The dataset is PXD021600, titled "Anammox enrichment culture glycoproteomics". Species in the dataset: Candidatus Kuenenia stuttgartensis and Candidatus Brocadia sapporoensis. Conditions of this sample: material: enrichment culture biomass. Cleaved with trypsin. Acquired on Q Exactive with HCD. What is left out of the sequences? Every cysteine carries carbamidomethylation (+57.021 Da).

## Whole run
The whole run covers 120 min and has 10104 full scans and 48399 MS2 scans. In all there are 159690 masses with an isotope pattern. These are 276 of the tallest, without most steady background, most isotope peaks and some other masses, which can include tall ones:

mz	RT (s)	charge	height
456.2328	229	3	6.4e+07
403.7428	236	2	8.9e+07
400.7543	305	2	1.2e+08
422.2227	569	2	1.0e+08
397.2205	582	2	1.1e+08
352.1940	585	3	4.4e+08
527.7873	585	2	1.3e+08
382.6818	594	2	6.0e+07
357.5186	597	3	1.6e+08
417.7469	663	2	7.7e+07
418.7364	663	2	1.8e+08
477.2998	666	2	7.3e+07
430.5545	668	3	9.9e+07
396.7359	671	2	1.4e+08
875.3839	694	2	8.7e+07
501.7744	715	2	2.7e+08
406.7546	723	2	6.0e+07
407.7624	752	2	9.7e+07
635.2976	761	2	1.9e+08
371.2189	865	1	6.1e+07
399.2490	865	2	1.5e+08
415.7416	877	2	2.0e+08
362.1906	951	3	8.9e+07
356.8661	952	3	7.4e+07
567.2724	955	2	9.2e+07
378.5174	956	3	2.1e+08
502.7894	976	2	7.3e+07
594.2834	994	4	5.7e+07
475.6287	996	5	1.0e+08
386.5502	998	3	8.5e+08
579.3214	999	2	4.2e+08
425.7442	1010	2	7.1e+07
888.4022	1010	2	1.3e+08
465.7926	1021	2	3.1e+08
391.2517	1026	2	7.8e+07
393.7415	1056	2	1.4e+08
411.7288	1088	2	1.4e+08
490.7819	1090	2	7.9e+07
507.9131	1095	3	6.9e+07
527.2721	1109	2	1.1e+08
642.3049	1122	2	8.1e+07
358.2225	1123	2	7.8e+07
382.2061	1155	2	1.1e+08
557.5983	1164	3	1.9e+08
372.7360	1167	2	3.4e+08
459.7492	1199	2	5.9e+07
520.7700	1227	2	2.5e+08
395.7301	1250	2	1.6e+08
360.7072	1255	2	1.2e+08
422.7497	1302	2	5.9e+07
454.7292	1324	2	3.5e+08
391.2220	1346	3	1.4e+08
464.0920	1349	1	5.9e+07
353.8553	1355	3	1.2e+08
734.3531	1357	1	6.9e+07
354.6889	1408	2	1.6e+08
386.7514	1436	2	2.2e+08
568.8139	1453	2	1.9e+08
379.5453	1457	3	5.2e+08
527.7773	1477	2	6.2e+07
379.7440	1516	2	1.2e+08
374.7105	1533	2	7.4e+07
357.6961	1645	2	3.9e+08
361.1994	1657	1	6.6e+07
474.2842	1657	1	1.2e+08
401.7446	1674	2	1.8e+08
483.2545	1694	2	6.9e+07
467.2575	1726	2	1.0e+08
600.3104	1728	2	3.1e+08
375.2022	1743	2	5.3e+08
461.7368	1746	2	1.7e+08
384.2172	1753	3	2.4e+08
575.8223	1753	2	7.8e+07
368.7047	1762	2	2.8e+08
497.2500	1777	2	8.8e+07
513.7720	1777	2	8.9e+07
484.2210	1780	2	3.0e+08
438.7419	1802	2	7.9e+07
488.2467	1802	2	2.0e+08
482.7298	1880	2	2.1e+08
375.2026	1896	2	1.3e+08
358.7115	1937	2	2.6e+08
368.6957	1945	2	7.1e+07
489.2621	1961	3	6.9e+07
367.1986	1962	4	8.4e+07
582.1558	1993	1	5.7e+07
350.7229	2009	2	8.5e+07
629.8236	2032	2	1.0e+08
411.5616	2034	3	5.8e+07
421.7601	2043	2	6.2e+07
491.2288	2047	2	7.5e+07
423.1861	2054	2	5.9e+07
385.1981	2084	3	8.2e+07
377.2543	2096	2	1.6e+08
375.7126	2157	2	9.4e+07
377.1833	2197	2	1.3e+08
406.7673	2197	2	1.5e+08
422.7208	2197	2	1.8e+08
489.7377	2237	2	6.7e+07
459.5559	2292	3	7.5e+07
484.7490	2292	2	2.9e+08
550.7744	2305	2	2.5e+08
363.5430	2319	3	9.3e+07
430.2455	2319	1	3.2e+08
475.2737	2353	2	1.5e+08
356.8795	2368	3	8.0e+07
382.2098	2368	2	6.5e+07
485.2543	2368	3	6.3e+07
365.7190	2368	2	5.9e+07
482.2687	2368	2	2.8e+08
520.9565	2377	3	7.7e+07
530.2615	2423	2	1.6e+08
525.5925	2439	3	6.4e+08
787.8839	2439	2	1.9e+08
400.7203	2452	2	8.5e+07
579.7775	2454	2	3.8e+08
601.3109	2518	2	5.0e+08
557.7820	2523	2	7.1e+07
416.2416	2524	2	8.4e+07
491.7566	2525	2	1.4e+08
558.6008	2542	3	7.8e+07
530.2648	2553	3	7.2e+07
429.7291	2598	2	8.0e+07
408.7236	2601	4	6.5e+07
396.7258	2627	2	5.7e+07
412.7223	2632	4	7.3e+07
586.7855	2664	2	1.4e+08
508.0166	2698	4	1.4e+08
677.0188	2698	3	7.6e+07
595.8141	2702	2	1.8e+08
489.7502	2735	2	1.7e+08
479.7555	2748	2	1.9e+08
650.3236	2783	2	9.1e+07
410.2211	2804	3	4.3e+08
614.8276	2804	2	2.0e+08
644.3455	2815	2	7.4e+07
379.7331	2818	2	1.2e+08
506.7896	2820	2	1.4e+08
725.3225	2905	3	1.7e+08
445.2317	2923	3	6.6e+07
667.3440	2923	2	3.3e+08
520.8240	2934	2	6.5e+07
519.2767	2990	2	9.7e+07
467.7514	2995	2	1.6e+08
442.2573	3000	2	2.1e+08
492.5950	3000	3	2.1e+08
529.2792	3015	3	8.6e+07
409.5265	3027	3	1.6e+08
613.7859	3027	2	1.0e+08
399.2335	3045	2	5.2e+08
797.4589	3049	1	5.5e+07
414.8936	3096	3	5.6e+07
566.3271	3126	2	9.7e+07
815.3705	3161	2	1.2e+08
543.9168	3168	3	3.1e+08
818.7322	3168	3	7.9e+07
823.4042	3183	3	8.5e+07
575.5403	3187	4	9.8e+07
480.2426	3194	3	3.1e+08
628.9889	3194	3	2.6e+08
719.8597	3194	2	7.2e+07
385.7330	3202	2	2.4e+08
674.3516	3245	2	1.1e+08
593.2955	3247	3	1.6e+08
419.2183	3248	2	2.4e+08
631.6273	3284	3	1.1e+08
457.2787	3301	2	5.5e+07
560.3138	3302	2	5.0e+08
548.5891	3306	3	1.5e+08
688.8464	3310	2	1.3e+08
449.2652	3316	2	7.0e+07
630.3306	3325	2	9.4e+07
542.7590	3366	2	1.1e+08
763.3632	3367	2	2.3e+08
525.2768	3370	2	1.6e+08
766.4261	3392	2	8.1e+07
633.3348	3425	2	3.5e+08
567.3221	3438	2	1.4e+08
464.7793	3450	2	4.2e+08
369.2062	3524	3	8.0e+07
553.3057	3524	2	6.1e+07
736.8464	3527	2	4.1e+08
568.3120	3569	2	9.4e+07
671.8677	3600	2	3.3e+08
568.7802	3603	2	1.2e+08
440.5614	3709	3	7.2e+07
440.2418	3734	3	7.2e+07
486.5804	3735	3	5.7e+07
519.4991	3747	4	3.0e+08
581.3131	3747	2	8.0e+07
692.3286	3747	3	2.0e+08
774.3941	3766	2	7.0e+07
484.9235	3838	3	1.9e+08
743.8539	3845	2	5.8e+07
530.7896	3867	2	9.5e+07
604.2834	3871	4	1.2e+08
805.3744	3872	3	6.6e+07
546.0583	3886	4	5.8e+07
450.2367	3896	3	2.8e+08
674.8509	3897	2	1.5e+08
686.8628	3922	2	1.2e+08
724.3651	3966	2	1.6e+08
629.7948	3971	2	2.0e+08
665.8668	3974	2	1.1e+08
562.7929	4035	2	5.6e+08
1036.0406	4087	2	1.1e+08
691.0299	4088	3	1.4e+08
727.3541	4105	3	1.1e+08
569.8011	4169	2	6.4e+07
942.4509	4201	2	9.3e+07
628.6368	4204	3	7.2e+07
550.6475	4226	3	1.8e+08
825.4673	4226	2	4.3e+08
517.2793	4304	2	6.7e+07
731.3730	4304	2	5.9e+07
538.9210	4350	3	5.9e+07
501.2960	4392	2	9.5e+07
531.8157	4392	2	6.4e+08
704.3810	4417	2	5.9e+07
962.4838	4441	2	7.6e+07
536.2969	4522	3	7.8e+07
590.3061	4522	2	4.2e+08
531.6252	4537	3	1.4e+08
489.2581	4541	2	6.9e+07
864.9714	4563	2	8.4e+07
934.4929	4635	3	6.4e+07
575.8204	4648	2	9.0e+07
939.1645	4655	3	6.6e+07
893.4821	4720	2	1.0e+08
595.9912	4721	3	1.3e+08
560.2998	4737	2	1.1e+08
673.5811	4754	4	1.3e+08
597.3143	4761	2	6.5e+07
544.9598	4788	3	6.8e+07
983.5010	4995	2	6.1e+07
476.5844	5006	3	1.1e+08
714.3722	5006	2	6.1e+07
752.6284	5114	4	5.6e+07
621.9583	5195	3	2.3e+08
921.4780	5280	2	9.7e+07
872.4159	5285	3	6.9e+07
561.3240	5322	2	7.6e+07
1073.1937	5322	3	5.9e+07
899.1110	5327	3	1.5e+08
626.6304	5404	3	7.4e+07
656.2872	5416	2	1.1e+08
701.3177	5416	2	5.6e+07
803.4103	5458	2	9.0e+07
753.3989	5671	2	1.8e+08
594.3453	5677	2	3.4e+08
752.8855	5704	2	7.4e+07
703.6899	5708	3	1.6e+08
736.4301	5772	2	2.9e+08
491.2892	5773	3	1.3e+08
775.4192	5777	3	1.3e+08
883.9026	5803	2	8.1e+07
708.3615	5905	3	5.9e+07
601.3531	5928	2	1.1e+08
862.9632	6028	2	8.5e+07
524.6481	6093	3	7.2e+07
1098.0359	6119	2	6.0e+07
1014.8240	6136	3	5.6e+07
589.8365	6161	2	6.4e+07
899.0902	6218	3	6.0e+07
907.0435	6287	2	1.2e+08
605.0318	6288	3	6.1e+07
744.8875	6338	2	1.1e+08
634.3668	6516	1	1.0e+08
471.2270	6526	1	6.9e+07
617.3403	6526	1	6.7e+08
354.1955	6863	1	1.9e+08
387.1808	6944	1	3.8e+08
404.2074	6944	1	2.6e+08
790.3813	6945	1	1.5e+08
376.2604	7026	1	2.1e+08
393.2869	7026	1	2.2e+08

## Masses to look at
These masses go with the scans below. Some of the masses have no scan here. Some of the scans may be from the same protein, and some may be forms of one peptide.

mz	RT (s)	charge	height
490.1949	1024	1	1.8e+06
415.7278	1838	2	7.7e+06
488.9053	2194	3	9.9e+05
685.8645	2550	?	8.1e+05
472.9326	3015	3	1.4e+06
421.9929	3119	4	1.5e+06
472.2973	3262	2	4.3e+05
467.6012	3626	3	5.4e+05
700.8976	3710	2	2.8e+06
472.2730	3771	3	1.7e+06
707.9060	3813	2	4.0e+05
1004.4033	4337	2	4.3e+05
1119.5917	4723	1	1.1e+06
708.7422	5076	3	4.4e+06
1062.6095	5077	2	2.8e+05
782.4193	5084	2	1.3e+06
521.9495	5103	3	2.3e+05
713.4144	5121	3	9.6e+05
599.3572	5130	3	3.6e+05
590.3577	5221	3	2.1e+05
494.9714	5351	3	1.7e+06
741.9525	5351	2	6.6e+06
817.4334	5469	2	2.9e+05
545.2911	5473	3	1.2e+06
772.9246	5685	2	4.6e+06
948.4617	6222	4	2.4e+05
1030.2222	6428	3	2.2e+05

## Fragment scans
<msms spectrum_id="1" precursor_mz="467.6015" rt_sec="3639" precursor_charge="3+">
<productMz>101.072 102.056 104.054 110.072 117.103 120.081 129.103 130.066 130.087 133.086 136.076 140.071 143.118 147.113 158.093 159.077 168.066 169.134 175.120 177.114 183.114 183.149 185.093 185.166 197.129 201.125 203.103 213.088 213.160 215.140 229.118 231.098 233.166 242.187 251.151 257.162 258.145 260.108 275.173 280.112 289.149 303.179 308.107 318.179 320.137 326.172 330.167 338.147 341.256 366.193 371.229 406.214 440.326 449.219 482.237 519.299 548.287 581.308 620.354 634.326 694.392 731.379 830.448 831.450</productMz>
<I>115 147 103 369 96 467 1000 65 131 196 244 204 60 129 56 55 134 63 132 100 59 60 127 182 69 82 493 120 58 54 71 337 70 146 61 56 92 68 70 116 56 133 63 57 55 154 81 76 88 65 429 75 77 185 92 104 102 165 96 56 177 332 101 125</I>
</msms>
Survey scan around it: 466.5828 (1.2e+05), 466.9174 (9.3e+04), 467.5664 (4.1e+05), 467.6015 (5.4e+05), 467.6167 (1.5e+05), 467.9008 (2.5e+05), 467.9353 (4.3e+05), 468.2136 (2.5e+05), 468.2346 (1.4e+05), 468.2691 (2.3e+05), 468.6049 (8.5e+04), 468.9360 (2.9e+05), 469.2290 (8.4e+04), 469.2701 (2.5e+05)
Assigned peaks:
147.113 y1+ +K
275.173 y2+ +Q
406.214 y3+ +M
519.299 y4+ +L
634.326 y5+ +D
731.379 y6+ +P
366.193 y6++
830.448 y7+ +V
231.098 b2+ +TE
330.167 b3+ +V
129.103 y1-H2O+
130.087 y1-NH3+
257.162 y2-H2O+
258.145 y2-NH3+
213.088 b2-H2O+
203.103 a2+
326.172 int(PDL)
341.256 int(VLK)
440.326 int(VLKV)
101.072 imm(Q)
102.056 imm(E)
104.054 imm(M)
Leading candidate: TEVLKVPDLMQK
Estimated confidence: 0.99

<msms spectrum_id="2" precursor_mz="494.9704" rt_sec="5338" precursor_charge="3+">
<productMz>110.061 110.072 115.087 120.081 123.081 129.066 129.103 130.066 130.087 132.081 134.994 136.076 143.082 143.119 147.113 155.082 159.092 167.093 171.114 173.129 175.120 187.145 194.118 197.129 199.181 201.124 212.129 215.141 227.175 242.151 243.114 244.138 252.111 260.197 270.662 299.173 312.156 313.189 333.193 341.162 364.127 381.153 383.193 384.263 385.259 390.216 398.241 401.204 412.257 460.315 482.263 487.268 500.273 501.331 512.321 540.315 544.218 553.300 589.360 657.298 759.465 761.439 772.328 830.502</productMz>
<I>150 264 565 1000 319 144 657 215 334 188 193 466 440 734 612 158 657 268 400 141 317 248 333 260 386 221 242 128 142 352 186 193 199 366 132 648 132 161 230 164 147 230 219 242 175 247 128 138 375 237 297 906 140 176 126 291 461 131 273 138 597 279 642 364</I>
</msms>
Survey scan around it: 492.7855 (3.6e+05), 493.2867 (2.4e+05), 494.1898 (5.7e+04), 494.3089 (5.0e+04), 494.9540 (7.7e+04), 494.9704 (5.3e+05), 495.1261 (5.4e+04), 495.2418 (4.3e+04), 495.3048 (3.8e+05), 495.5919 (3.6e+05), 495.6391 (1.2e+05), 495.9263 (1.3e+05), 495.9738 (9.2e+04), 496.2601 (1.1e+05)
Assigned peaks:
147.113 y1+ +K
260.197 y2+ +I
460.315 y4+ +TV
589.360 y5+ +E
759.465 y7+ +GL
830.502 y8+ +A
143.082 b2+ +AA
242.151 b3+ +V
299.173 b4+ +G
412.257 b5+ +I
540.315 b6+ +Q
129.103 y1-H2O+
130.087 y1-NH3+
115.087 a2+
384.263 a5+
512.321 a6+
313.189 int(QIA)
398.241 int(VGIQ)
401.204 int(GLET)
Leading candidate: AAVGIQIAGLETVIK
Estimated confidence: 0.99

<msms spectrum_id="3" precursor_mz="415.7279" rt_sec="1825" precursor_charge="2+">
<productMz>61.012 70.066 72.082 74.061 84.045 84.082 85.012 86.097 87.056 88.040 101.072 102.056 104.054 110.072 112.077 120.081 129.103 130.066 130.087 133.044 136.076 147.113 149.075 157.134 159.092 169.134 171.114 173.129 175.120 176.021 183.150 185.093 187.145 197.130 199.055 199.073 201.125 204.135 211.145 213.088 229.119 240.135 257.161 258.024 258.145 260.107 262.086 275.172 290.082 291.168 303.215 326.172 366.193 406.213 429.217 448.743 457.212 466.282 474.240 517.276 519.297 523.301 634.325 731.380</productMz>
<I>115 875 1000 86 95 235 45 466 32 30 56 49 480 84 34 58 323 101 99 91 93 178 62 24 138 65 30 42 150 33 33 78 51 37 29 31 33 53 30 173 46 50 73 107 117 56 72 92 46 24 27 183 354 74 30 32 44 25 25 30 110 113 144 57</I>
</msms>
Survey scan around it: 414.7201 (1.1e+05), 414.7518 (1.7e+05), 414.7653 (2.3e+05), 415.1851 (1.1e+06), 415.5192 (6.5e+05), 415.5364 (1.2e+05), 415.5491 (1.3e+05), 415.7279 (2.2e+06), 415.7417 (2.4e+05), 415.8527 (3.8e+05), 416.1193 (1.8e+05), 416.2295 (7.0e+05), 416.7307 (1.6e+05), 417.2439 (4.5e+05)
Compared with scan 1, the neutral mass is about 570.34 Da lighter. Shared peaks include that scan's y1+, y2+, y3+, y4+, y5+, y6+ and y6++.
Assigned peaks:
147.113 y1+ +K
275.172 y2+ +Q
406.213 y3+ +M
519.297 y4+ +L
634.325 y5+ +D
731.380 y6+ +P
366.193 y6++
197.130 b2+ +VP
129.103 y1-H2O+
130.087 y1-NH3+
257.161 y2-H2O+
258.145 y2-NH3+
169.134 a2+
185.093 int(PD-CO)
201.125 int(DL-CO)
213.088 int(PD)
229.119 int(DL)
260.107 int(MQ)
326.172 int(PDL)
457.212 int(PDLM)
70.066 imm(P)
72.082 imm(V)
84.045 imm(Q-NH3)
84.082 imm(K-NH3)
86.097 imm(L/I)
88.040 imm(D)
101.072 imm(Q)
104.054 imm(M)
Leading candidate: VPDLMQK
Estimated confidence: 0.99

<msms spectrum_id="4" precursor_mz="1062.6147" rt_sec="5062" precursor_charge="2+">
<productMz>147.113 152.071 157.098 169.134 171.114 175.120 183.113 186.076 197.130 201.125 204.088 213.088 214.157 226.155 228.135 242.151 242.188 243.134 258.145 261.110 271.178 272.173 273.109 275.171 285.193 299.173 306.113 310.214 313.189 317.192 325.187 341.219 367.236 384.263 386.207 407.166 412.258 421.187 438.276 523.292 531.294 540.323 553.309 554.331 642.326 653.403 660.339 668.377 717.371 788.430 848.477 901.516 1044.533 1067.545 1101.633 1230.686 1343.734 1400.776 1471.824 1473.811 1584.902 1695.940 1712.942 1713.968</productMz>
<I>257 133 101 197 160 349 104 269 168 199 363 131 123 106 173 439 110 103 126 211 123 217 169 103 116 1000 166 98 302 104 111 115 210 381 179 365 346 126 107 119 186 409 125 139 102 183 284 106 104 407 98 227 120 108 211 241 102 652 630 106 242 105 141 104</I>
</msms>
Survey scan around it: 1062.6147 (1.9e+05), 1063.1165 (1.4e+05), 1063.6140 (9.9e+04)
Relative to scan 2, the neutral mass is about 641.33 Da heavier. Recurring here: that scan's b3+, b4+, b5+, b6+ and y1+. Shifted by that mass: scan 2's y2+ to 901.516 (y7+ here), y4+ to 1101.633 (y9+ here), y5+ to 1230.686 (y10+ here), y7+ to 1400.776 (y12+ here), y8+ to 1471.824 (y13+ here).
Assigned peaks:
147.113 y1+ +K
275.171 y2+ +Q
531.294 y4+ +QQ
660.339 y5+ +E
788.430 y6+ +K
901.516 y7+ +I
1101.633 y9+ +TV
1230.686 y10+ +E
1343.734 y11+ +L
1400.776 y12+ +G
1471.824 y13+ +A
1584.902 y14+ +I
1712.942 y15+ +Q
242.151 b3+ +AAV
299.173 b4+ +G
412.258 b5+ +I
540.323 b6+ +Q
653.403 b7+ +I
258.145 y2-NH3+
386.207 y3-NH3+
642.326 y5-H2O+
1695.940 y15-NH3+
848.477 y15-NH3++
523.292 b6-NH3+
214.157 a3+
271.178 a4+
384.263 a5+
157.098 int(VG)
171.114 int(AV)
183.113 int(TV-H2O)
201.125 int(TV)
228.135 int(AVG)
242.188 int(IK)
243.134 int(LE)
313.189 int(QIA)
341.219 int(AVGI)
Leading candidate: AAVGIQIAGLETVIKEQQQK
Estimated confidence: 0.99

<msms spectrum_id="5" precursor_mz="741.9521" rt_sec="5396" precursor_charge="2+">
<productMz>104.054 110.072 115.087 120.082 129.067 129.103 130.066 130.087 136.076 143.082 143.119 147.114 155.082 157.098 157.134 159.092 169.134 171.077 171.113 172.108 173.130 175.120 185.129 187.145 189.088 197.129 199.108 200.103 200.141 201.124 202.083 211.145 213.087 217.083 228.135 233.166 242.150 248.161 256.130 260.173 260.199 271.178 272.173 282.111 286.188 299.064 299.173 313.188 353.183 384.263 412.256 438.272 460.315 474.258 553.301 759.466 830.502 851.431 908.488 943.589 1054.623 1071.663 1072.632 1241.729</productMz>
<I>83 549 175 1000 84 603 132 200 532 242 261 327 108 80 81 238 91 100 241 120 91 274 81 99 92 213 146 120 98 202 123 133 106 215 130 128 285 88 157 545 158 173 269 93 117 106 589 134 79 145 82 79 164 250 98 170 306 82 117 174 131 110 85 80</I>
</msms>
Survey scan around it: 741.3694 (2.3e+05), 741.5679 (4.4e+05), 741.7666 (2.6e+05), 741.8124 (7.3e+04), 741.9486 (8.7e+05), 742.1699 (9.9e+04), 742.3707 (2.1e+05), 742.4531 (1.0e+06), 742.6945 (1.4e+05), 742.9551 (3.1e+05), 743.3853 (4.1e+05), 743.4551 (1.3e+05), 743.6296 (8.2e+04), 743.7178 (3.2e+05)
The same neutral mass as scan 2, at another charge. The peaks in common include scan 2's b3+, b4+, b5+, y1+, y2+, y4+, y7+ and y8+.
Assigned peaks:
147.114 y1+ +K
260.199 y2+ +I
460.315 y4+ +TV
759.466 y7+ +GLE
830.502 y8+ +A
943.589 y9+ +I
143.082 b2+ +AA
242.150 b3+ +V
299.173 b4+ +G
412.256 b5+ +I
129.103 y1-H2O+
130.087 y1-NH3+
1054.623 y10-NH3+
115.087 a2+
271.178 a4+
384.263 a5+
228.135 int(AVG)
313.188 int(QIA)
Leading candidate: AAVGIQIAGLETVIK
Estimated confidence: 0.99

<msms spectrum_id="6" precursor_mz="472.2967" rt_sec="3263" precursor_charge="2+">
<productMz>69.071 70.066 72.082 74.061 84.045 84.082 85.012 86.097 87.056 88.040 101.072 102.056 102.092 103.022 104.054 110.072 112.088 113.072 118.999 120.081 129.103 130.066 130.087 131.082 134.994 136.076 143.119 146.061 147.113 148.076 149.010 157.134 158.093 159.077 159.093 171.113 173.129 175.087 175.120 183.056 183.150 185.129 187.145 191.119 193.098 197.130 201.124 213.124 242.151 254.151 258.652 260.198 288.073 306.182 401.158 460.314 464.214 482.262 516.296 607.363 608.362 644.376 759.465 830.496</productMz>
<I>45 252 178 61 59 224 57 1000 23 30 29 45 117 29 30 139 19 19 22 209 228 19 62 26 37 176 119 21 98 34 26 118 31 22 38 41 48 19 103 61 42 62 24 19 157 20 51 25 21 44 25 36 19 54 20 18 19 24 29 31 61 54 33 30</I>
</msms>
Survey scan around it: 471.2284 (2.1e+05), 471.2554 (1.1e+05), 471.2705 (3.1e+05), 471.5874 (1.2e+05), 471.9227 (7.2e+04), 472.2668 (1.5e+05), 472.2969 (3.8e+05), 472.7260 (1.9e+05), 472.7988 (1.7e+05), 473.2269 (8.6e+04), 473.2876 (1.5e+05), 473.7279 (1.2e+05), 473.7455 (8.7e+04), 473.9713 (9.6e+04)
Against scan 2, this peptide measures about 539.31 Da lighter. Shared peaks include that scan's y1+, y2+, y4+, y7+ and y8+.
Assigned peaks:
147.113 y1+ +K
260.198 y2+ +I
460.314 y4+ +TV
759.465 y7+ +GLE
830.496 y8+ +A
185.129 b2+ +IA
242.151 b3+ +G
129.103 y1-H2O+
130.087 y1-NH3+
157.134 a2+
72.082 imm(V)
74.061 imm(T)
84.045 imm(E-H2O)
84.082 imm(K-NH3)
86.097 imm(L/I)
102.056 imm(E)
Leading candidate: IAGLETVIK
Estimated confidence: 0.80
Also possible: anything else (confidence 0.20)

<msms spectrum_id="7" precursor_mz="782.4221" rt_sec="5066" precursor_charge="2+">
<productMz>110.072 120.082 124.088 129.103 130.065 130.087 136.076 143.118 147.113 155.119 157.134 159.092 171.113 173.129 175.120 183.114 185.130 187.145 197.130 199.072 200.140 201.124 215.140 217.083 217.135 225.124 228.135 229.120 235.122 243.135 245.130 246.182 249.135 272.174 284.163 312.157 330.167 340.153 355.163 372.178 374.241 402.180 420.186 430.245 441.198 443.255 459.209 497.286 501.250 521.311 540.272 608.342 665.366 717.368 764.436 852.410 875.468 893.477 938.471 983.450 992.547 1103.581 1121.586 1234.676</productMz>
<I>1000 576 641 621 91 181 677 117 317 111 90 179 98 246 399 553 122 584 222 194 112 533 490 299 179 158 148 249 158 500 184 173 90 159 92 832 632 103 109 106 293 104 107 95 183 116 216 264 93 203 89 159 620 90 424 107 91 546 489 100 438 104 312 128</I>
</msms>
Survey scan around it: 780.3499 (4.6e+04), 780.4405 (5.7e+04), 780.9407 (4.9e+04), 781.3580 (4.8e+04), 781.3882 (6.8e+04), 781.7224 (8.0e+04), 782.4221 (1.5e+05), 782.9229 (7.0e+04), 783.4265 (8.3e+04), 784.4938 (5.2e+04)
Assigned peaks:
147.113 y1+ +K
246.182 y2+ +V
374.241 y4+ +GA
521.311 y5+ +F
608.342 y6+ +S
665.366 y7+ +G
764.436 y8+ +V
893.477 y9+ +E
992.547 y10+ +V
1121.586 y11+ +E
1234.676 y12+ +L
201.124 b2+ +LS
330.167 b3+ +E
443.255 b4+ +L
129.103 y1-H2O+
130.087 y1-NH3+
875.468 y9-H2O+
1103.581 y11-H2O+
717.368 y14-NH3++
183.114 b2-H2O+
312.157 b3-H2O+
173.129 a2+
143.118 int(AV-CO)
171.113 int(AV)
199.072 int(SE-H2O)
215.140 int(EL-CO)
217.083 int(SE)
225.124 int(EL-H2O)
228.135 int(GAV)
229.120 int(EV)
243.135 int(EL)
372.178 int(ELE)
459.209 int(SELE)
120.082 imm(F)
Leading candidate: LSELEVEVGSFGAVK
Estimated confidence: 0.99

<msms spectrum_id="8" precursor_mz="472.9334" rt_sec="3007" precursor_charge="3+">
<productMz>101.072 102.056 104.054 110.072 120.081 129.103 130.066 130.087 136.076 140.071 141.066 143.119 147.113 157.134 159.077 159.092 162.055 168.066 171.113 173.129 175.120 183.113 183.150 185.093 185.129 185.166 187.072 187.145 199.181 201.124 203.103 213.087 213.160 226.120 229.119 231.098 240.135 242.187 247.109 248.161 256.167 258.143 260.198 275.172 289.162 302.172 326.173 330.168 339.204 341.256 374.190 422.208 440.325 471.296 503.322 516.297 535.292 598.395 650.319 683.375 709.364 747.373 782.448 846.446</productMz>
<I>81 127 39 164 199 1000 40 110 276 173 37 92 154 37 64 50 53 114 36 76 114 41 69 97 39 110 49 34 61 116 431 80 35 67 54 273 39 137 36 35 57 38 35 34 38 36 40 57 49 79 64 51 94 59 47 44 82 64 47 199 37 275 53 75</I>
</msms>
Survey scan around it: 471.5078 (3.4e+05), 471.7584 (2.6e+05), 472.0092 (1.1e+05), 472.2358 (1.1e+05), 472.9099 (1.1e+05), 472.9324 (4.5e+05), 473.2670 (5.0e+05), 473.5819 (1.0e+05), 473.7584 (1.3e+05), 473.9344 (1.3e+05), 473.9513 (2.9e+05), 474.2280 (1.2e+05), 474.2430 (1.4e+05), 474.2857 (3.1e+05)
Against scan 1, this peptide measures about 16.00 Da heavier. The peaks in common include that scan's b2+, b3+, y1+ and y2+. Moved by the same mass, divided by the ion's charge: that scan's y3+ to 422.208, y4+ to 535.292, y5+ to 650.319, y6+ to 747.373, y6++ to 374.190.
Assigned peaks:
147.113 y1+ +K
275.172 y2+ +Q
422.208 y3+ +M[Oxidation]
535.292 y4+ +L
650.319 y5+ +D
747.373 y6+ +P
374.190 y6++
846.446 y7+ +V
231.098 b2+ +TE
330.168 b3+ +V
129.103 y1-H2O+
130.087 y1-NH3+
258.143 y2-NH3+
471.296 y4-CH4SO+
683.375 y6-CH4SO+
782.448 y7-CH4SO+
213.087 b2-H2O+
203.103 a2+
302.172 a3+
326.173 int(PDL)
341.256 int(VLK)
440.325 int(VLKV)
101.072 imm(Q)
102.056 imm(E)
104.054 imm(M)
Leading candidate: TEVLKVPDLM[Oxidation]QK
Estimated confidence: 0.99

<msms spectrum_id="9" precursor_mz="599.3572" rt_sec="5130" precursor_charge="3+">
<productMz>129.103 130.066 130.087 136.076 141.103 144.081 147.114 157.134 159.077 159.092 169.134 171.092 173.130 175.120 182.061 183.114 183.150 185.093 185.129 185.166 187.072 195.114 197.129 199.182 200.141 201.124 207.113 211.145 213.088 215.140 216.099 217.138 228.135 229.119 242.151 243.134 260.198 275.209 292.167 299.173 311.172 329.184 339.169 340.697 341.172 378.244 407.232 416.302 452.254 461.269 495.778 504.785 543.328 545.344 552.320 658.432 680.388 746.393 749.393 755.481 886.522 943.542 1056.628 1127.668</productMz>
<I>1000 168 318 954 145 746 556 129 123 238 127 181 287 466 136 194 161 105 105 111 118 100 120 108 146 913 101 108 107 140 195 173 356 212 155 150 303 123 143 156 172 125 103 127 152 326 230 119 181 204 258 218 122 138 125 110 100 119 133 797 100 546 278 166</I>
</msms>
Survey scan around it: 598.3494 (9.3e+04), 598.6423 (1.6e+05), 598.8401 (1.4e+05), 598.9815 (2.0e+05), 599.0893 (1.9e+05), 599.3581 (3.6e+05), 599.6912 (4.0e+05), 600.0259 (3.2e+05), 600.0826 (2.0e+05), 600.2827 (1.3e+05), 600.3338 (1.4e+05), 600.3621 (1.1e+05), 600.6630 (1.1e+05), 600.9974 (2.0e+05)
Assigned peaks:
175.120 y1+ +R
416.302 y3+ +IK
545.344 y4+ +E
658.432 y5+ +L
755.481 y6+ +P
378.244 y6++
886.522 y7+ +M
943.542 y8+ +G
1056.628 y9+ +I
1127.668 y10+ +A
201.124 b2+ +LS
329.184 b3+ +Q
200.141 y3-NH3++
183.114 b2-H2O+
311.172 b3-H2O+
173.130 a2+
242.151 int(AIG)
299.173 int(NLA)
Leading candidate: LSQLNLAIGMPLEIKR
Estimated confidence: 0.99

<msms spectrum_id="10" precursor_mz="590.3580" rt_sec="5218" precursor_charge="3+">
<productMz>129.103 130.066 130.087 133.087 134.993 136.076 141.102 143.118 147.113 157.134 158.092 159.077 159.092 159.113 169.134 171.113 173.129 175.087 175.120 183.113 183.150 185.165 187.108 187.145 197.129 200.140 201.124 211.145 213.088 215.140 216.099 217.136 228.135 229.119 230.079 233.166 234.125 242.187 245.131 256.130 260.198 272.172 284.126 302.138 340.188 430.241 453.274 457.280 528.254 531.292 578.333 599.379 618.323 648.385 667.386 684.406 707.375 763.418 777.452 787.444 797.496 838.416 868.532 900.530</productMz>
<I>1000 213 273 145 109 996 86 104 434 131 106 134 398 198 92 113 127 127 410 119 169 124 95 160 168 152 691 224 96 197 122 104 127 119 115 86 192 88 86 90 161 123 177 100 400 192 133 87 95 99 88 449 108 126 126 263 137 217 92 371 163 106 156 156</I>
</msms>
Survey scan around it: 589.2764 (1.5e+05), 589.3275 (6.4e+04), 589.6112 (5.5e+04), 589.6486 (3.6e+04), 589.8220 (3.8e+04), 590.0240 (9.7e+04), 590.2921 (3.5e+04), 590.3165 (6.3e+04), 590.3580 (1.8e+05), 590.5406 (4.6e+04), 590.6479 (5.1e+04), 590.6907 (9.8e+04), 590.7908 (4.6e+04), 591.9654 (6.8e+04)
Assigned peaks:
147.113 y1+ +K
260.198 y2+ +I
599.379 y5+ +PLE
787.444 y7+ +GM
900.530 y8+ +I
242.187 b2+ +KL
457.280 b4+ +SQ
684.406 b6+ +LN
797.496 b7+ +L
868.532 b8+ +A
129.103 y1-H2O+
130.087 y1-NH3+
667.386 b6-NH3+
340.188 int(PLE)
453.274 int(PLEI)
Leading candidate: KLSQLNLAIGMPLEIK selected as M+1
Estimated confidence: 0.99

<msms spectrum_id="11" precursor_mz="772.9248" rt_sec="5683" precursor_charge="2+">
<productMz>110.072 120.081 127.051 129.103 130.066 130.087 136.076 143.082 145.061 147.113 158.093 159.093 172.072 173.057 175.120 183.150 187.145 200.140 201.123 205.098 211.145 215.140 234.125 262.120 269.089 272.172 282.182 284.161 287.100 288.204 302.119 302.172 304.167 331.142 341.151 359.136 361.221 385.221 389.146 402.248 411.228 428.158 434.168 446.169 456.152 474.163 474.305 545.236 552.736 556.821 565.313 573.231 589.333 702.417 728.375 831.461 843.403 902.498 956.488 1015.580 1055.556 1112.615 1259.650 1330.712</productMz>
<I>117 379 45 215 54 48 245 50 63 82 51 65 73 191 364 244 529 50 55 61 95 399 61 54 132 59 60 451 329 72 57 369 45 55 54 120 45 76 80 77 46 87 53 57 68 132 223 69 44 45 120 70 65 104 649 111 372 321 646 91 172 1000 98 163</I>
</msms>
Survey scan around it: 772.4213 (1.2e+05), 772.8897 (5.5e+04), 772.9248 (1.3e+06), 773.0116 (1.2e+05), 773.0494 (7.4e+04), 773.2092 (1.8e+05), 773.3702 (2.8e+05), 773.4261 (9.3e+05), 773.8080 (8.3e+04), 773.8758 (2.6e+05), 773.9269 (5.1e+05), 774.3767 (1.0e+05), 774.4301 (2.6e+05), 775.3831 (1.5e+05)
Assigned peaks:
175.120 y1+ +R
361.221 y3+ +SV
474.305 y4+ +L
589.333 y5+ +D
702.417 y6+ +L
831.461 y7+ +E
902.498 y8+ +A
1015.580 y9+ +I
556.821 y10++ +P
1330.712 y12+ +SM
215.140 b2+ +TL
302.172 b3+ +S
158.093 y1-NH3+
284.161 b3-H2O+
187.145 a2+
183.150 int(PI-CO)
201.123 int(LS)
211.145 int(PI)
282.182 int(PIA)
411.228 int(PIAE)
Leading candidate: TLSMPIAELDLSVR
Estimated confidence: 0.99
Probably mixed in: DGNFGVLDYYNLR (2+), giving b2+ 173.057, b3+ 287.100, y2+ 288.204, y3+ 402.248, b4+ 434.168, y4+ 565.313, y5+ 728.375, y6+ 843.403, y7+ 956.488, y8+ 1055.556, y10+ 1259.650

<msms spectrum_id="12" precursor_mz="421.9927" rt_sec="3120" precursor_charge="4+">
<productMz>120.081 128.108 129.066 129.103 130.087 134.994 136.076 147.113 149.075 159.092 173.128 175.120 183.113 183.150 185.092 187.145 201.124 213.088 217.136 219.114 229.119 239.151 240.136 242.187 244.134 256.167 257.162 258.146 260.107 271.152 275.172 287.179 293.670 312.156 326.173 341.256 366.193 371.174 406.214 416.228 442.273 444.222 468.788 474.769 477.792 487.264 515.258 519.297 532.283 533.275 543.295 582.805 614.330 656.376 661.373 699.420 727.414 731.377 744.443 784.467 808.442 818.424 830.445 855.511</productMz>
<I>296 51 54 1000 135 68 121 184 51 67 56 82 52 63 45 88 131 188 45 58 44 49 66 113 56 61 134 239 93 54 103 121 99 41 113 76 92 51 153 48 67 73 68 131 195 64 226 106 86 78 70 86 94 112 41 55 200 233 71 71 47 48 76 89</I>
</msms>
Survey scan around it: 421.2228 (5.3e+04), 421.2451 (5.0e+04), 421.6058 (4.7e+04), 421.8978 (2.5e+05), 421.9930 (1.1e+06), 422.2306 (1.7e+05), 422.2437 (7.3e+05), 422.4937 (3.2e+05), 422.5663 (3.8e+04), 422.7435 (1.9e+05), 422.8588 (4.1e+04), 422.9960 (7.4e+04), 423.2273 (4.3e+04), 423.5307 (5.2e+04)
Compared with scan 1, this peptide measures about 284.16 Da heavier. Recurring here: scan 1's y1+, y2+, y3+, y4+, y6+, y6++ and y7+. Moved by the same mass: that scan's b2+ to 515.258 (b5+ here), b3+ to 614.330 (b6+ here).
Assigned peaks:
147.113 y1+ +K
275.172 y2+ +Q
406.214 y3+ +M
519.297 y4+ +L
731.377 y6+ +PD
366.193 y6++
830.445 y7+ +V
129.066 b2+ +AG
515.258 b5+ +RTE
614.330 b6+ +V
727.414 b7+ +L
855.511 b8+ +K
477.792 b9++ +V
129.103 y1-H2O+
130.087 y1-NH3+
257.162 y2-H2O+
258.146 y2-NH3+
468.788 b9-H2O++
487.264 a5+
699.420 a7+
312.156 int(VPD)
326.173 int(PDL)
341.256 int(VLK)
444.222 int(GRTE)
Leading candidate: AGRTEVLKVPDLMQK
Estimated confidence: 0.99

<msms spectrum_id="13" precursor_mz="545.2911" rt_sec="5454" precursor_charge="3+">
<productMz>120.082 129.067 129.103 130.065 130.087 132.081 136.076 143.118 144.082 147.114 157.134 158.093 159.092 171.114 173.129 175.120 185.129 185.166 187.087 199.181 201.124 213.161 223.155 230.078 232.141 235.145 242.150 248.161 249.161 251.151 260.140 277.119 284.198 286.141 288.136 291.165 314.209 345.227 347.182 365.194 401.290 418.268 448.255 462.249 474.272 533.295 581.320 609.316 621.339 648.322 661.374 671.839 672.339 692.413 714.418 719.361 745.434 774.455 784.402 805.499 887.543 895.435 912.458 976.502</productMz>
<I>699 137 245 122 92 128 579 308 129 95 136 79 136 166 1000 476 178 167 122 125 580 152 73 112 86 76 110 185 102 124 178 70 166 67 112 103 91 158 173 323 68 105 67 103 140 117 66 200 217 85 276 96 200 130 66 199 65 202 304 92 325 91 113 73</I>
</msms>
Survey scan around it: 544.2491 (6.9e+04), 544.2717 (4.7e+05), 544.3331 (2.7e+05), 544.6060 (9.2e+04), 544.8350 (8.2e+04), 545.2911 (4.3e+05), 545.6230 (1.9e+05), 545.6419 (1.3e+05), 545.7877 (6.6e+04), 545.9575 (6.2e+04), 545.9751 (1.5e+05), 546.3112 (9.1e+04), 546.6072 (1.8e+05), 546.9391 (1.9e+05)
Assigned peaks:
175.120 y1+ +R
232.141 y2+ +G
345.227 y3+ +I
474.272 y4+ +E
621.339 y5+ +F
784.402 y6+ +Y
912.458 y7+ +Q
251.151 b2+ +HL
365.194 b3+ +N
462.249 b4+ +P
609.316 b5+ +F
158.093 y1-NH3+
895.435 y7-NH3+
347.182 b3-H2O+
223.155 a2+
581.320 a5+
120.082 imm(F)
136.076 imm(Y)
Leading candidate: HLNPFIQYFEIGR
Estimated confidence: 0.99
Probably mixed in: TVLIMELIR (2+), giving b2+ 201.124, b3+ 314.209, y3+ 401.290, y5+ 661.374, y6+ 774.455, y7+ 887.543

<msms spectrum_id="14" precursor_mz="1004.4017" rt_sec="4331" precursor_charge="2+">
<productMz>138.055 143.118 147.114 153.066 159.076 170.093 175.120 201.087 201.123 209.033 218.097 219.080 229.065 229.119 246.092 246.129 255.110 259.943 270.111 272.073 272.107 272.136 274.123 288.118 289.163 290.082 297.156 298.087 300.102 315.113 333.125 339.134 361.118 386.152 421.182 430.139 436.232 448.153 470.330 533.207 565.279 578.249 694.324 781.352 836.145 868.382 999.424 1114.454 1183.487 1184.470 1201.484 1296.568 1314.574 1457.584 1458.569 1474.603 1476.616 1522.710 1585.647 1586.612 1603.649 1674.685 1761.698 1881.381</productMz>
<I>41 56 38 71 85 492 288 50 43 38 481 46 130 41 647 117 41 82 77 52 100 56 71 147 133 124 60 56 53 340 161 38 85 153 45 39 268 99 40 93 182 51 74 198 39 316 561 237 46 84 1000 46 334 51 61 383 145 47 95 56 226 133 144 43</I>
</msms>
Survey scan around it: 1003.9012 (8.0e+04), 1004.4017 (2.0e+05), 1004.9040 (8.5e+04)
Assigned peaks:
175.120 y1+ +R
289.163 y2+ +N
436.232 y3+ +F
565.279 y4+ +E
694.324 y5+ +E
781.352 y6+ +S
868.382 y7+ +S
999.424 y8+ +M
1114.454 y9+ +D
1201.484 y10+ +S
1314.574 y11+ +I
1474.603 y12+ +C
1603.649 y13+ +E
1674.685 y14+ +A
1761.698 y15+ +S
246.092 b2+ +NM
333.125 b3+ +S
533.207 b5+ +AE
272.136 y2-NH3+
1183.487 y10-H2O+
1184.470 y10-NH3+
1296.568 y11-H2O+
1457.584 y12-NH3+
1585.647 y13-H2O+
1586.612 y13-NH3+
229.065 b2-NH3+
315.113 b3-H2O+
386.152 b4-H2O+
218.097 a2+
159.076 int(SA)
201.087 int(AE)
201.123 int(IS)
219.080 int(MS)
246.129 int(CI-CO)
270.111 int(SAE-H2O)
272.073 int(EC-H2O)
274.123 int(CI)
288.118 int(SAE)
290.082 int(EC)
361.118 int(AEC)
448.153 int(SAEC)
Leading candidate: NMSAECISDMSSEEFNR selected as M+1
Estimated confidence: 0.99

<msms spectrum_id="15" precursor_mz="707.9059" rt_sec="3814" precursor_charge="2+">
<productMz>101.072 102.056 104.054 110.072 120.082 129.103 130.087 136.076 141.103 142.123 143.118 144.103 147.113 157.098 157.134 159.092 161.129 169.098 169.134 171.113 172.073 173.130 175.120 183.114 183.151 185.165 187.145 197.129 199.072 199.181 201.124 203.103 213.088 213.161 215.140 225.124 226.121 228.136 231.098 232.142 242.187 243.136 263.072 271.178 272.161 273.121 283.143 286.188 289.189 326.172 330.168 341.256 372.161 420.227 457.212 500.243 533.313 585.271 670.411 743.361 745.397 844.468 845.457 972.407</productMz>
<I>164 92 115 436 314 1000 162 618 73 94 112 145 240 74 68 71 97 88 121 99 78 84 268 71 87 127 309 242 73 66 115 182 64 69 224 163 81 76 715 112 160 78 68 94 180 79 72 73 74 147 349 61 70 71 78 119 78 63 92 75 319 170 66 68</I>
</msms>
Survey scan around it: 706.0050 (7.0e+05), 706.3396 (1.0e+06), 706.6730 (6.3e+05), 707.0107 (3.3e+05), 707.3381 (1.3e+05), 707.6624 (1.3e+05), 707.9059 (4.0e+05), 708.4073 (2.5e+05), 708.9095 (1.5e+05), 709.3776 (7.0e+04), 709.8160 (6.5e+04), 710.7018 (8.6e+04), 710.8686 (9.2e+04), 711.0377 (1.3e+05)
Assigned peaks: no assignments
Leading candidate: no reliable match

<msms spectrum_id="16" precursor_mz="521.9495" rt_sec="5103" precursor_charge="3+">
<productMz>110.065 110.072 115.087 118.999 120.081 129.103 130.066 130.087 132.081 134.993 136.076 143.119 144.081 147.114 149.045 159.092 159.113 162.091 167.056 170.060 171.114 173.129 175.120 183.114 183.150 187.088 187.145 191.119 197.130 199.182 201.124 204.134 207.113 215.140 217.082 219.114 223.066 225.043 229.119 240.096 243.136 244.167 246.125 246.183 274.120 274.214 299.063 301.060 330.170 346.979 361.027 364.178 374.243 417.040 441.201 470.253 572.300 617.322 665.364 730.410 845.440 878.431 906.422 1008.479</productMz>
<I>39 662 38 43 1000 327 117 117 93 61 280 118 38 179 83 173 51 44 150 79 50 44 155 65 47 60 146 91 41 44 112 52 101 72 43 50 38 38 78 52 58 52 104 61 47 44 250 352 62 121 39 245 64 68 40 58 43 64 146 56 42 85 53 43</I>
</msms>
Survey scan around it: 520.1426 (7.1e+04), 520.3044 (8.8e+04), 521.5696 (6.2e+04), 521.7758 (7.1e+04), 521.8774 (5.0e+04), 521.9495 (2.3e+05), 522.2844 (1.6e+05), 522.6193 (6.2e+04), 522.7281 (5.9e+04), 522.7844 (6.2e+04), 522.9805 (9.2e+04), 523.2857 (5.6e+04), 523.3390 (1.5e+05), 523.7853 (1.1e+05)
The same neutral mass as scan 7, in a different charge state. Shared peaks include scan 7's b2+, b3+, y1+, y2+, y4+ and y7+.
Assigned peaks:
147.114 y1+ +K
246.183 y2+ +V
159.113 y3++ +A
374.243 y4+ +G
665.364 y7+ +GSF
201.124 b2+ +LS
330.170 b3+ +E
572.300 b5+ +LE
129.103 y1-H2O+
130.087 y1-NH3+
183.114 b2-H2O+
173.129 a2+
120.081 imm(F)
Leading candidate: LSELEVEVGSFGAVK
Estimated confidence: 0.99

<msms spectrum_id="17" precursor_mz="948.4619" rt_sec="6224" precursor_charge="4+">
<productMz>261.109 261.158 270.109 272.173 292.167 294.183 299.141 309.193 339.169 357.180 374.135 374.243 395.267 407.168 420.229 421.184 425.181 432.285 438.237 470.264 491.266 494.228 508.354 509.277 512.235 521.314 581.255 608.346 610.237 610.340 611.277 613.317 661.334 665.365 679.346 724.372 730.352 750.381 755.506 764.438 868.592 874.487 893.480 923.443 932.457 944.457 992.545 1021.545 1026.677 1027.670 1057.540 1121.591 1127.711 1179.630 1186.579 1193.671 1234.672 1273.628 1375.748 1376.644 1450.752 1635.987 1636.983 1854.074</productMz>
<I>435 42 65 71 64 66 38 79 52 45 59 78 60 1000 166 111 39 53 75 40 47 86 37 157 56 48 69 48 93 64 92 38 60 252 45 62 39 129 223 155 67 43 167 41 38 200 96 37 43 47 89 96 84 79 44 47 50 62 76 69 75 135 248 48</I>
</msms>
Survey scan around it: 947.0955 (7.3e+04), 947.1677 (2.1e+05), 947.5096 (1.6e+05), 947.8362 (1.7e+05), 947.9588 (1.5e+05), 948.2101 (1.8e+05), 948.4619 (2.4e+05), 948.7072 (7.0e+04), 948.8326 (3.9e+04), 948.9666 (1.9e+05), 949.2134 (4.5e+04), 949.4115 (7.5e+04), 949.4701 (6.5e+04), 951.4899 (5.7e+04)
Assigned peaks:
374.243 y4+
521.314 y5+ +F
261.158 y5++
608.346 y6+ +S
665.365 y7+ +G
764.438 y8+ +V
893.480 y9+ +E
992.545 y10+ +V
1121.591 y11+ +E
1234.672 y12+ +L
1450.752 y14+ +SE
438.237 y9-H2O++
512.235 b5-H2O+
730.352 b7-H2O+
Leading candidate: EIEGTFAECSEEKEELSEKLSELEVEVGSFGAVK selected as M+2
Estimated confidence: 0.90

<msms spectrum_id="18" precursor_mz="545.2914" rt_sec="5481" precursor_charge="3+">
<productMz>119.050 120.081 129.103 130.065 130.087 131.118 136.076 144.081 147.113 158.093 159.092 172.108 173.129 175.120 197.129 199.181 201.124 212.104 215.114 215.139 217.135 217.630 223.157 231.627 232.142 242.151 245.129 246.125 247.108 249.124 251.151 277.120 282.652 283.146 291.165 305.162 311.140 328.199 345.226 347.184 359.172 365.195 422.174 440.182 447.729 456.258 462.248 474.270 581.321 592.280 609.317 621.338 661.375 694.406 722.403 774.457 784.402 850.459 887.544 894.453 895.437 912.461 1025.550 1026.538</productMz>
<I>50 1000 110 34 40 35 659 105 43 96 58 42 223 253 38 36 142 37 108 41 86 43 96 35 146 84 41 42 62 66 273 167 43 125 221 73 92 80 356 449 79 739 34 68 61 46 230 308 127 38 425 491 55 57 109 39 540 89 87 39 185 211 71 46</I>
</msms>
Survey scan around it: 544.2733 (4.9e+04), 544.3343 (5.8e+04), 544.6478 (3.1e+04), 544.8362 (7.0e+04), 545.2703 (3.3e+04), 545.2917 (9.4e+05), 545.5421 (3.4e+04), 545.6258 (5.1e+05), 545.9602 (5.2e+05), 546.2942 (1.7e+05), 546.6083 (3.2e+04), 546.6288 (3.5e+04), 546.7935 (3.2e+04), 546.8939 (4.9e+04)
Same precursor as scan 13 and at about the same time. Recurring here: scan 13's b5+, y1+, y2+, y3+, y4+, y5+, y6+ and y7+.
Assigned peaks:
175.120 y1+ +R
232.142 y2+ +G
345.226 y3+ +I
474.270 y4+ +E
621.338 y5+ +F
784.402 y6+ +Y
912.461 y7+ +Q
1025.550 y8+ +I
251.151 b2+ +HL
365.195 b3+ +N
462.248 b4+ +P
231.627 b4++
609.317 b5+ +F
305.162 b5++
722.403 b6+ +I
850.459 b7+ +Q
158.093 y1-NH3+
215.114 y2-NH3+
328.199 y3-NH3+
456.258 y4-H2O+
894.453 y7-H2O+
895.437 y7-NH3+
447.729 y7-H2O++
347.184 b3-H2O+
223.157 a2+
581.321 a5+
694.406 a6+
212.104 int(NP)
217.135 int(PF-CO)
242.151 int(IQ)
245.129 int(PF)
249.124 int(FE-CO)
277.120 int(FE)
283.146 int(YF-CO)
311.140 int(YF)
359.172 int(NPF)
422.174 int(YFE-H2O)
440.182 int(YFE)
120.081 imm(F)
136.076 imm(Y)
Leading candidate: HLNPFIQYFEIGR
Estimated confidence: 0.99

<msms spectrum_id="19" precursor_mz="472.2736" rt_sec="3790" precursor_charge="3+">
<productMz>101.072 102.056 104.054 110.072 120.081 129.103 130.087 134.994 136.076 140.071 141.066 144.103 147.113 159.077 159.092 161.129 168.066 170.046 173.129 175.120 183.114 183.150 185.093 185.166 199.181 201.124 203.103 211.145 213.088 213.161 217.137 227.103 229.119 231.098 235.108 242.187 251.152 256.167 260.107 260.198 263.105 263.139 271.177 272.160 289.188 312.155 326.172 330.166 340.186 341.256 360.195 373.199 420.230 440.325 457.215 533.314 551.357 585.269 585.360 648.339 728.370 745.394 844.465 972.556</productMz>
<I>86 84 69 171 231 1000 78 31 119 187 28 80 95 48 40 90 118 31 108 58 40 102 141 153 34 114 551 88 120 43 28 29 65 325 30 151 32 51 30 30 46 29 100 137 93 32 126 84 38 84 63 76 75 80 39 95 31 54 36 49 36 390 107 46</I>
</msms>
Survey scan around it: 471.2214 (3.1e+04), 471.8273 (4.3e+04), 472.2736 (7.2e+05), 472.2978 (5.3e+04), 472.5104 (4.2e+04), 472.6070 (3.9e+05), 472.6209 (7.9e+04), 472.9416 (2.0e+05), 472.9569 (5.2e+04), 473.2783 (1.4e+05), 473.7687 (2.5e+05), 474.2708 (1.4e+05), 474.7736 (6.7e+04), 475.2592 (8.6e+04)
Assigned peaks: no assignments
Leading candidate: no confident match

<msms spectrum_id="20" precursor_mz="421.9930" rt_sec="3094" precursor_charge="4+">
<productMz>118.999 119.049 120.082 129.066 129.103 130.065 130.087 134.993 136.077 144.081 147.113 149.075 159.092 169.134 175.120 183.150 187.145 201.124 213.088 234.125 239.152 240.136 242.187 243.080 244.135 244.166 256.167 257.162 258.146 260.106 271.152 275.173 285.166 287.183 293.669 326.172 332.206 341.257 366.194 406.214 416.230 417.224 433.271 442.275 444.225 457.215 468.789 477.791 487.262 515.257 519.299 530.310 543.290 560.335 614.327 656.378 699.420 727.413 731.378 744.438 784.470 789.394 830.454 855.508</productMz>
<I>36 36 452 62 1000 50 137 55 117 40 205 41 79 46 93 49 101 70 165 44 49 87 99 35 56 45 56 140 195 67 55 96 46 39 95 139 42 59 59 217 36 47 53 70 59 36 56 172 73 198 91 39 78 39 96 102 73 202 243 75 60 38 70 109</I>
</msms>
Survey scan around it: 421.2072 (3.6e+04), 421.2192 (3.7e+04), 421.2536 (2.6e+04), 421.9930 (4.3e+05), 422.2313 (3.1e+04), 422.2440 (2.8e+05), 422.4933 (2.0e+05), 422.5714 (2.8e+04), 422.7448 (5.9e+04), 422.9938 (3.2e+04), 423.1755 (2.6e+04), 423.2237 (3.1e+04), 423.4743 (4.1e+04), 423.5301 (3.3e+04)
The same precursor as scan 12 and at about the same time. The peaks in common include scan 12's b9++, y1+, y2+, y3+, y4+, y6+, y6++ and y7+.
Assigned peaks:
147.113 y1+ +K
275.173 y2+ +Q
406.214 y3+ +M
519.299 y4+ +L
731.378 y6+ +PD
366.194 y6++
830.454 y7+ +V
129.066 b2+ +AG
285.166 b3+ +R
515.257 b5+ +TE
614.327 b6+ +V
727.413 b7+ +L
855.508 b8+ +K
477.791 b9++ +V
129.103 y1-H2O+
130.087 y1-NH3+
257.162 y2-H2O+
258.146 y2-NH3+
468.789 b9-H2O++
487.262 a5+
699.420 a7+
326.172 int(PDL)
341.257 int(VLK)
444.225 int(GRTE)
457.215 int(PDLM)
Leading candidate: AGRTEVLKVPDLMQK
Estimated confidence: 0.99

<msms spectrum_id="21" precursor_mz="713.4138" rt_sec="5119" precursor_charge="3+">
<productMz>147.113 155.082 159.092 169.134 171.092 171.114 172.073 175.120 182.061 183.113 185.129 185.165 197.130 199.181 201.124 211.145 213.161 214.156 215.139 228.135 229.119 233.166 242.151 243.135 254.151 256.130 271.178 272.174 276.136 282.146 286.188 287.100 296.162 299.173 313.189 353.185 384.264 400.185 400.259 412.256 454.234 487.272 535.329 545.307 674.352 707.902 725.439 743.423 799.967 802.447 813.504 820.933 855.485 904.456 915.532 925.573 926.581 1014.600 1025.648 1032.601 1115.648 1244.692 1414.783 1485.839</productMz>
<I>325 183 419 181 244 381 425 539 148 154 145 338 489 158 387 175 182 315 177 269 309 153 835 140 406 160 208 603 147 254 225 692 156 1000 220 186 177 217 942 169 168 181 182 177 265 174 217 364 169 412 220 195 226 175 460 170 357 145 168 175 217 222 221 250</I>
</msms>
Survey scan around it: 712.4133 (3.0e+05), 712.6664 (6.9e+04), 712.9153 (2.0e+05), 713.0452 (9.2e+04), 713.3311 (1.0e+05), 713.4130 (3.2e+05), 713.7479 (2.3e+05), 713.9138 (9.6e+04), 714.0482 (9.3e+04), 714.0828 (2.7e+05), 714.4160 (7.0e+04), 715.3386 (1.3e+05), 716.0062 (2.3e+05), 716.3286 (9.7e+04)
Assigned peaks:
147.113 y1+ +K
674.352 y5+
802.447 y6+ +K
915.532 y7+ +I
1014.600 y8+ +V
1115.648 y9+ +T
1244.692 y10+ +E
707.902 y12++ +GL
1485.839 y13+ +A
743.423 y13++
799.967 y14++ +I
242.151 b3+ +AAV
299.173 b4+ +G
412.256 b5+ +I
855.485 y15-NH3++
214.156 a3+
271.178 a4+
384.264 a5+
228.135 int(AVG)
313.189 int(QIA)
400.185 int(E[Methyl]QQ)
Leading candidate: AAVGIQIAGLETVIKE[Methyl]QQQK
Estimated confidence: 0.20
Also possible: AAVGIQIAGLETVIKEQQQK[Methyl] (confidence 0.10); anything else (confidence 0.70)
Same sequence; the site is what is uncertain.

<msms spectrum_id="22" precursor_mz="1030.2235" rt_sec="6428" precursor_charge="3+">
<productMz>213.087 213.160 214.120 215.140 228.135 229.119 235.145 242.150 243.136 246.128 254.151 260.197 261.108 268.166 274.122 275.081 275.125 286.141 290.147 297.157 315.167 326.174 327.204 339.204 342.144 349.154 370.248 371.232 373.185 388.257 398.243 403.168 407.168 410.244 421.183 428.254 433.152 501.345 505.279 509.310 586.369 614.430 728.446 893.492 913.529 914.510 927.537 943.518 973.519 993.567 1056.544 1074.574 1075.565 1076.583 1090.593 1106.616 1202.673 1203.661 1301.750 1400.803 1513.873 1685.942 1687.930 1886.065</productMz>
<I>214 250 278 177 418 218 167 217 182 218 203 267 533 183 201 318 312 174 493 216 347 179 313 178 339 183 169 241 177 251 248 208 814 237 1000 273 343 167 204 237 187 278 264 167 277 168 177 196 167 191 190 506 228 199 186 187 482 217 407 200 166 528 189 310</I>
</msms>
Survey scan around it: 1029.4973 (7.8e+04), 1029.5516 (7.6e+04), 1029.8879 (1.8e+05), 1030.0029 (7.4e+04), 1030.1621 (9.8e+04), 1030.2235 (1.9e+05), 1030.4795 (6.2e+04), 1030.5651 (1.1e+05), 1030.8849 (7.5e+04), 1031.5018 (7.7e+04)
Assigned peaks:
260.197 y2+ +IK
388.257 y3+ +Q
501.345 y4+ +L
614.430 y5+ +L
973.519 y8+ +EDD
1074.574 y9+ +T
1202.673 y10+ +K
1301.750 y11+ +V
1400.803 y12+ +V
1513.873 y13+ +L
1685.942 y15+ +GD
1886.065 y17+ +TV
943.518 y17++
1106.616 y20++ +NIV
433.152 b4+
370.248 y3-H2O+
371.232 y3-NH3+
1056.544 y9-H2O+
286.141 int(GDL)
297.157 int(TVN-H2O)
315.167 int(TVN)
327.204 int(VNI)
403.168 int(CLE)
428.254 int(TVNI)
Leading candidate: ASNCLETVNIVTVGDLVVKTEDDLLQIK selected as M+2
Estimated confidence: 0.98

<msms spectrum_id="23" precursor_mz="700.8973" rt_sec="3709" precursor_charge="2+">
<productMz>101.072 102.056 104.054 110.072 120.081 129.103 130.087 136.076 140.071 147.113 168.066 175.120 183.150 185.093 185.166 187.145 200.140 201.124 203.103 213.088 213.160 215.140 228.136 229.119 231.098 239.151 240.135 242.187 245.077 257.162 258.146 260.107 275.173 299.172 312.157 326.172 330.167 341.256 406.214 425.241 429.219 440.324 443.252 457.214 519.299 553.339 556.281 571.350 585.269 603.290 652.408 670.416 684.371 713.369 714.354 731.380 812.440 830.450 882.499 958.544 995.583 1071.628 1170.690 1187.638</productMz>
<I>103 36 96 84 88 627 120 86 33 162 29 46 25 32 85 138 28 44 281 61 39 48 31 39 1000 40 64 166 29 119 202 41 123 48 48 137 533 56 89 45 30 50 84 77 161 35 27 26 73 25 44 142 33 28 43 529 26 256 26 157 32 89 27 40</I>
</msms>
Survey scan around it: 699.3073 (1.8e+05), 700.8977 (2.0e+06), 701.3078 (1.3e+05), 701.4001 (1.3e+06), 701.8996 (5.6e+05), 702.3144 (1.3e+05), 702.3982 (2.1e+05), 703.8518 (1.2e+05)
The same neutral mass as scan 1, at another charge. Recurring here: that scan's b2+, b3+, y1+, y2+, y3+, y4+, y6+ and y7+.
Assigned peaks:
147.113 y1+ +K
275.173 y2+ +Q
406.214 y3+ +M
519.299 y4+ +L
731.380 y6+ +PD
830.450 y7+ +V
958.544 y8+ +K
1071.628 y9+ +L
1170.690 y10+ +V
231.098 b2+ +TE
330.167 b3+ +V
443.252 b4+ +L
571.350 b5+ +K
670.416 b6+ +V
882.499 b8+ +PD
995.583 b9+ +L
129.103 y1-H2O+
130.087 y1-NH3+
257.162 y2-H2O+
258.146 y2-NH3+
713.369 y6-H2O+
714.354 y6-NH3+
812.440 y7-H2O+
213.088 b2-H2O+
312.157 b3-H2O+
425.241 b4-H2O+
553.339 b5-H2O+
652.408 b6-H2O+
203.103 a2+
185.166 int(VL-CO)
201.124 int(EV-CO)
213.160 int(VL)
229.119 int(EV)
242.187 int(LK)
260.107 int(MQ)
326.172 int(PDL)
341.256 int(VLK)
440.324 int(VLKV)
457.214 int(PDLM)
585.269 int(PDLMQ)
101.072 imm(Q)
102.056 imm(E)
104.054 imm(M)
Leading candidate: TEVLKVPDLMQK
Estimated confidence: 0.99

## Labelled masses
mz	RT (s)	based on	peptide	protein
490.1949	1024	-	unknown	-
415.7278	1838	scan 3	VPDLMQK	Exonuclease SbcC (Q1PZM2)
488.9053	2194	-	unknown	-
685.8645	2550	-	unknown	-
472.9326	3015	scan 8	TEVLKVPDLM[Oxidation]QK	Exonuclease SbcC (Q1PZM2)
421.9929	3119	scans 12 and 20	AGRTEVLKVPDLMQK	Exonuclease SbcC (Q1PZM2)
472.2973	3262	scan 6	IAGLETVIK (uncertain)	Exonuclease SbcC (Q1PZM2), if the peptide is right
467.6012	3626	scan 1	TEVLKVPDLMQK	Exonuclease SbcC (Q1PZM2)
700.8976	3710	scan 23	TEVLKVPDLMQK	Exonuclease SbcC (Q1PZM2)
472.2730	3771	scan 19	unknown	-
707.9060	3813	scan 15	unknown	-
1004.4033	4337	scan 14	NMSAECISDMSSEEFNR selected as M+1	rpoA
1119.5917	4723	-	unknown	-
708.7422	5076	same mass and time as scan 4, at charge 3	AAVGIQIAGLETVIKEQQQK	Exonuclease SbcC (Q1PZM2)
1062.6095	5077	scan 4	AAVGIQIAGLETVIKEQQQK	Exonuclease SbcC (Q1PZM2)
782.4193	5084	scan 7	LSELEVEVGSFGAVK	Exonuclease SbcC (Q1PZM2)
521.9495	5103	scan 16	LSELEVEVGSFGAVK	Exonuclease SbcC (Q1PZM2)
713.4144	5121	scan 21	AAVGIQIAGLETVIKE[Methyl]QQQK (only a guess)	Exonuclease SbcC (Q1PZM2), if the peptide is right
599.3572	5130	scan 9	LSQLNLAIGMPLEIKR	rpoA
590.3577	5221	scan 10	KLSQLNLAIGMPLEIK selected as M+1	rpoA
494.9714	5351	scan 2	AAVGIQIAGLETVIK	Exonuclease SbcC (Q1PZM2)
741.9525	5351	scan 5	AAVGIQIAGLETVIK	Exonuclease SbcC (Q1PZM2)
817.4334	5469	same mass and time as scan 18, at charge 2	HLNPFIQYFEIGR	rpoA
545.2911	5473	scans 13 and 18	HLNPFIQYFEIGR	rpoA
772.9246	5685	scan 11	TLSMPIAELDLSVR	rpoA
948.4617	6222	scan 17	EIEGTFAECSEEKEELSEKLSELEVEVGSFGAVK selected as M+2	Exonuclease SbcC (Q1PZM2)
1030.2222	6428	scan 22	ASNCLETVNIVTVGDLVVKTEDDLLQIK selected as M+2	rpoA

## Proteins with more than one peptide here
- Scans 1, 2, 3, 4, 5, 7, 8, 12, 16, 17, 20 and 23: 7 peptides of Exonuclease SbcC (KsCSTR_07100, Q1PZM2, Kuenenia stuttgartiensis). These scans cover residues 49-63 and 73-126 of its 269 residues. Scans 6 and 21 may belong here too.
- Scans 9, 10, 11, 13, 14, 18 and 22: 6 peptides of DNA-directed RNA polymerase subunit alpha (rpoA, Q1Q168, Kuenenia stuttgartiensis). These scans cover residues 225-237, 245-303 and 316-332 of its 338 residues.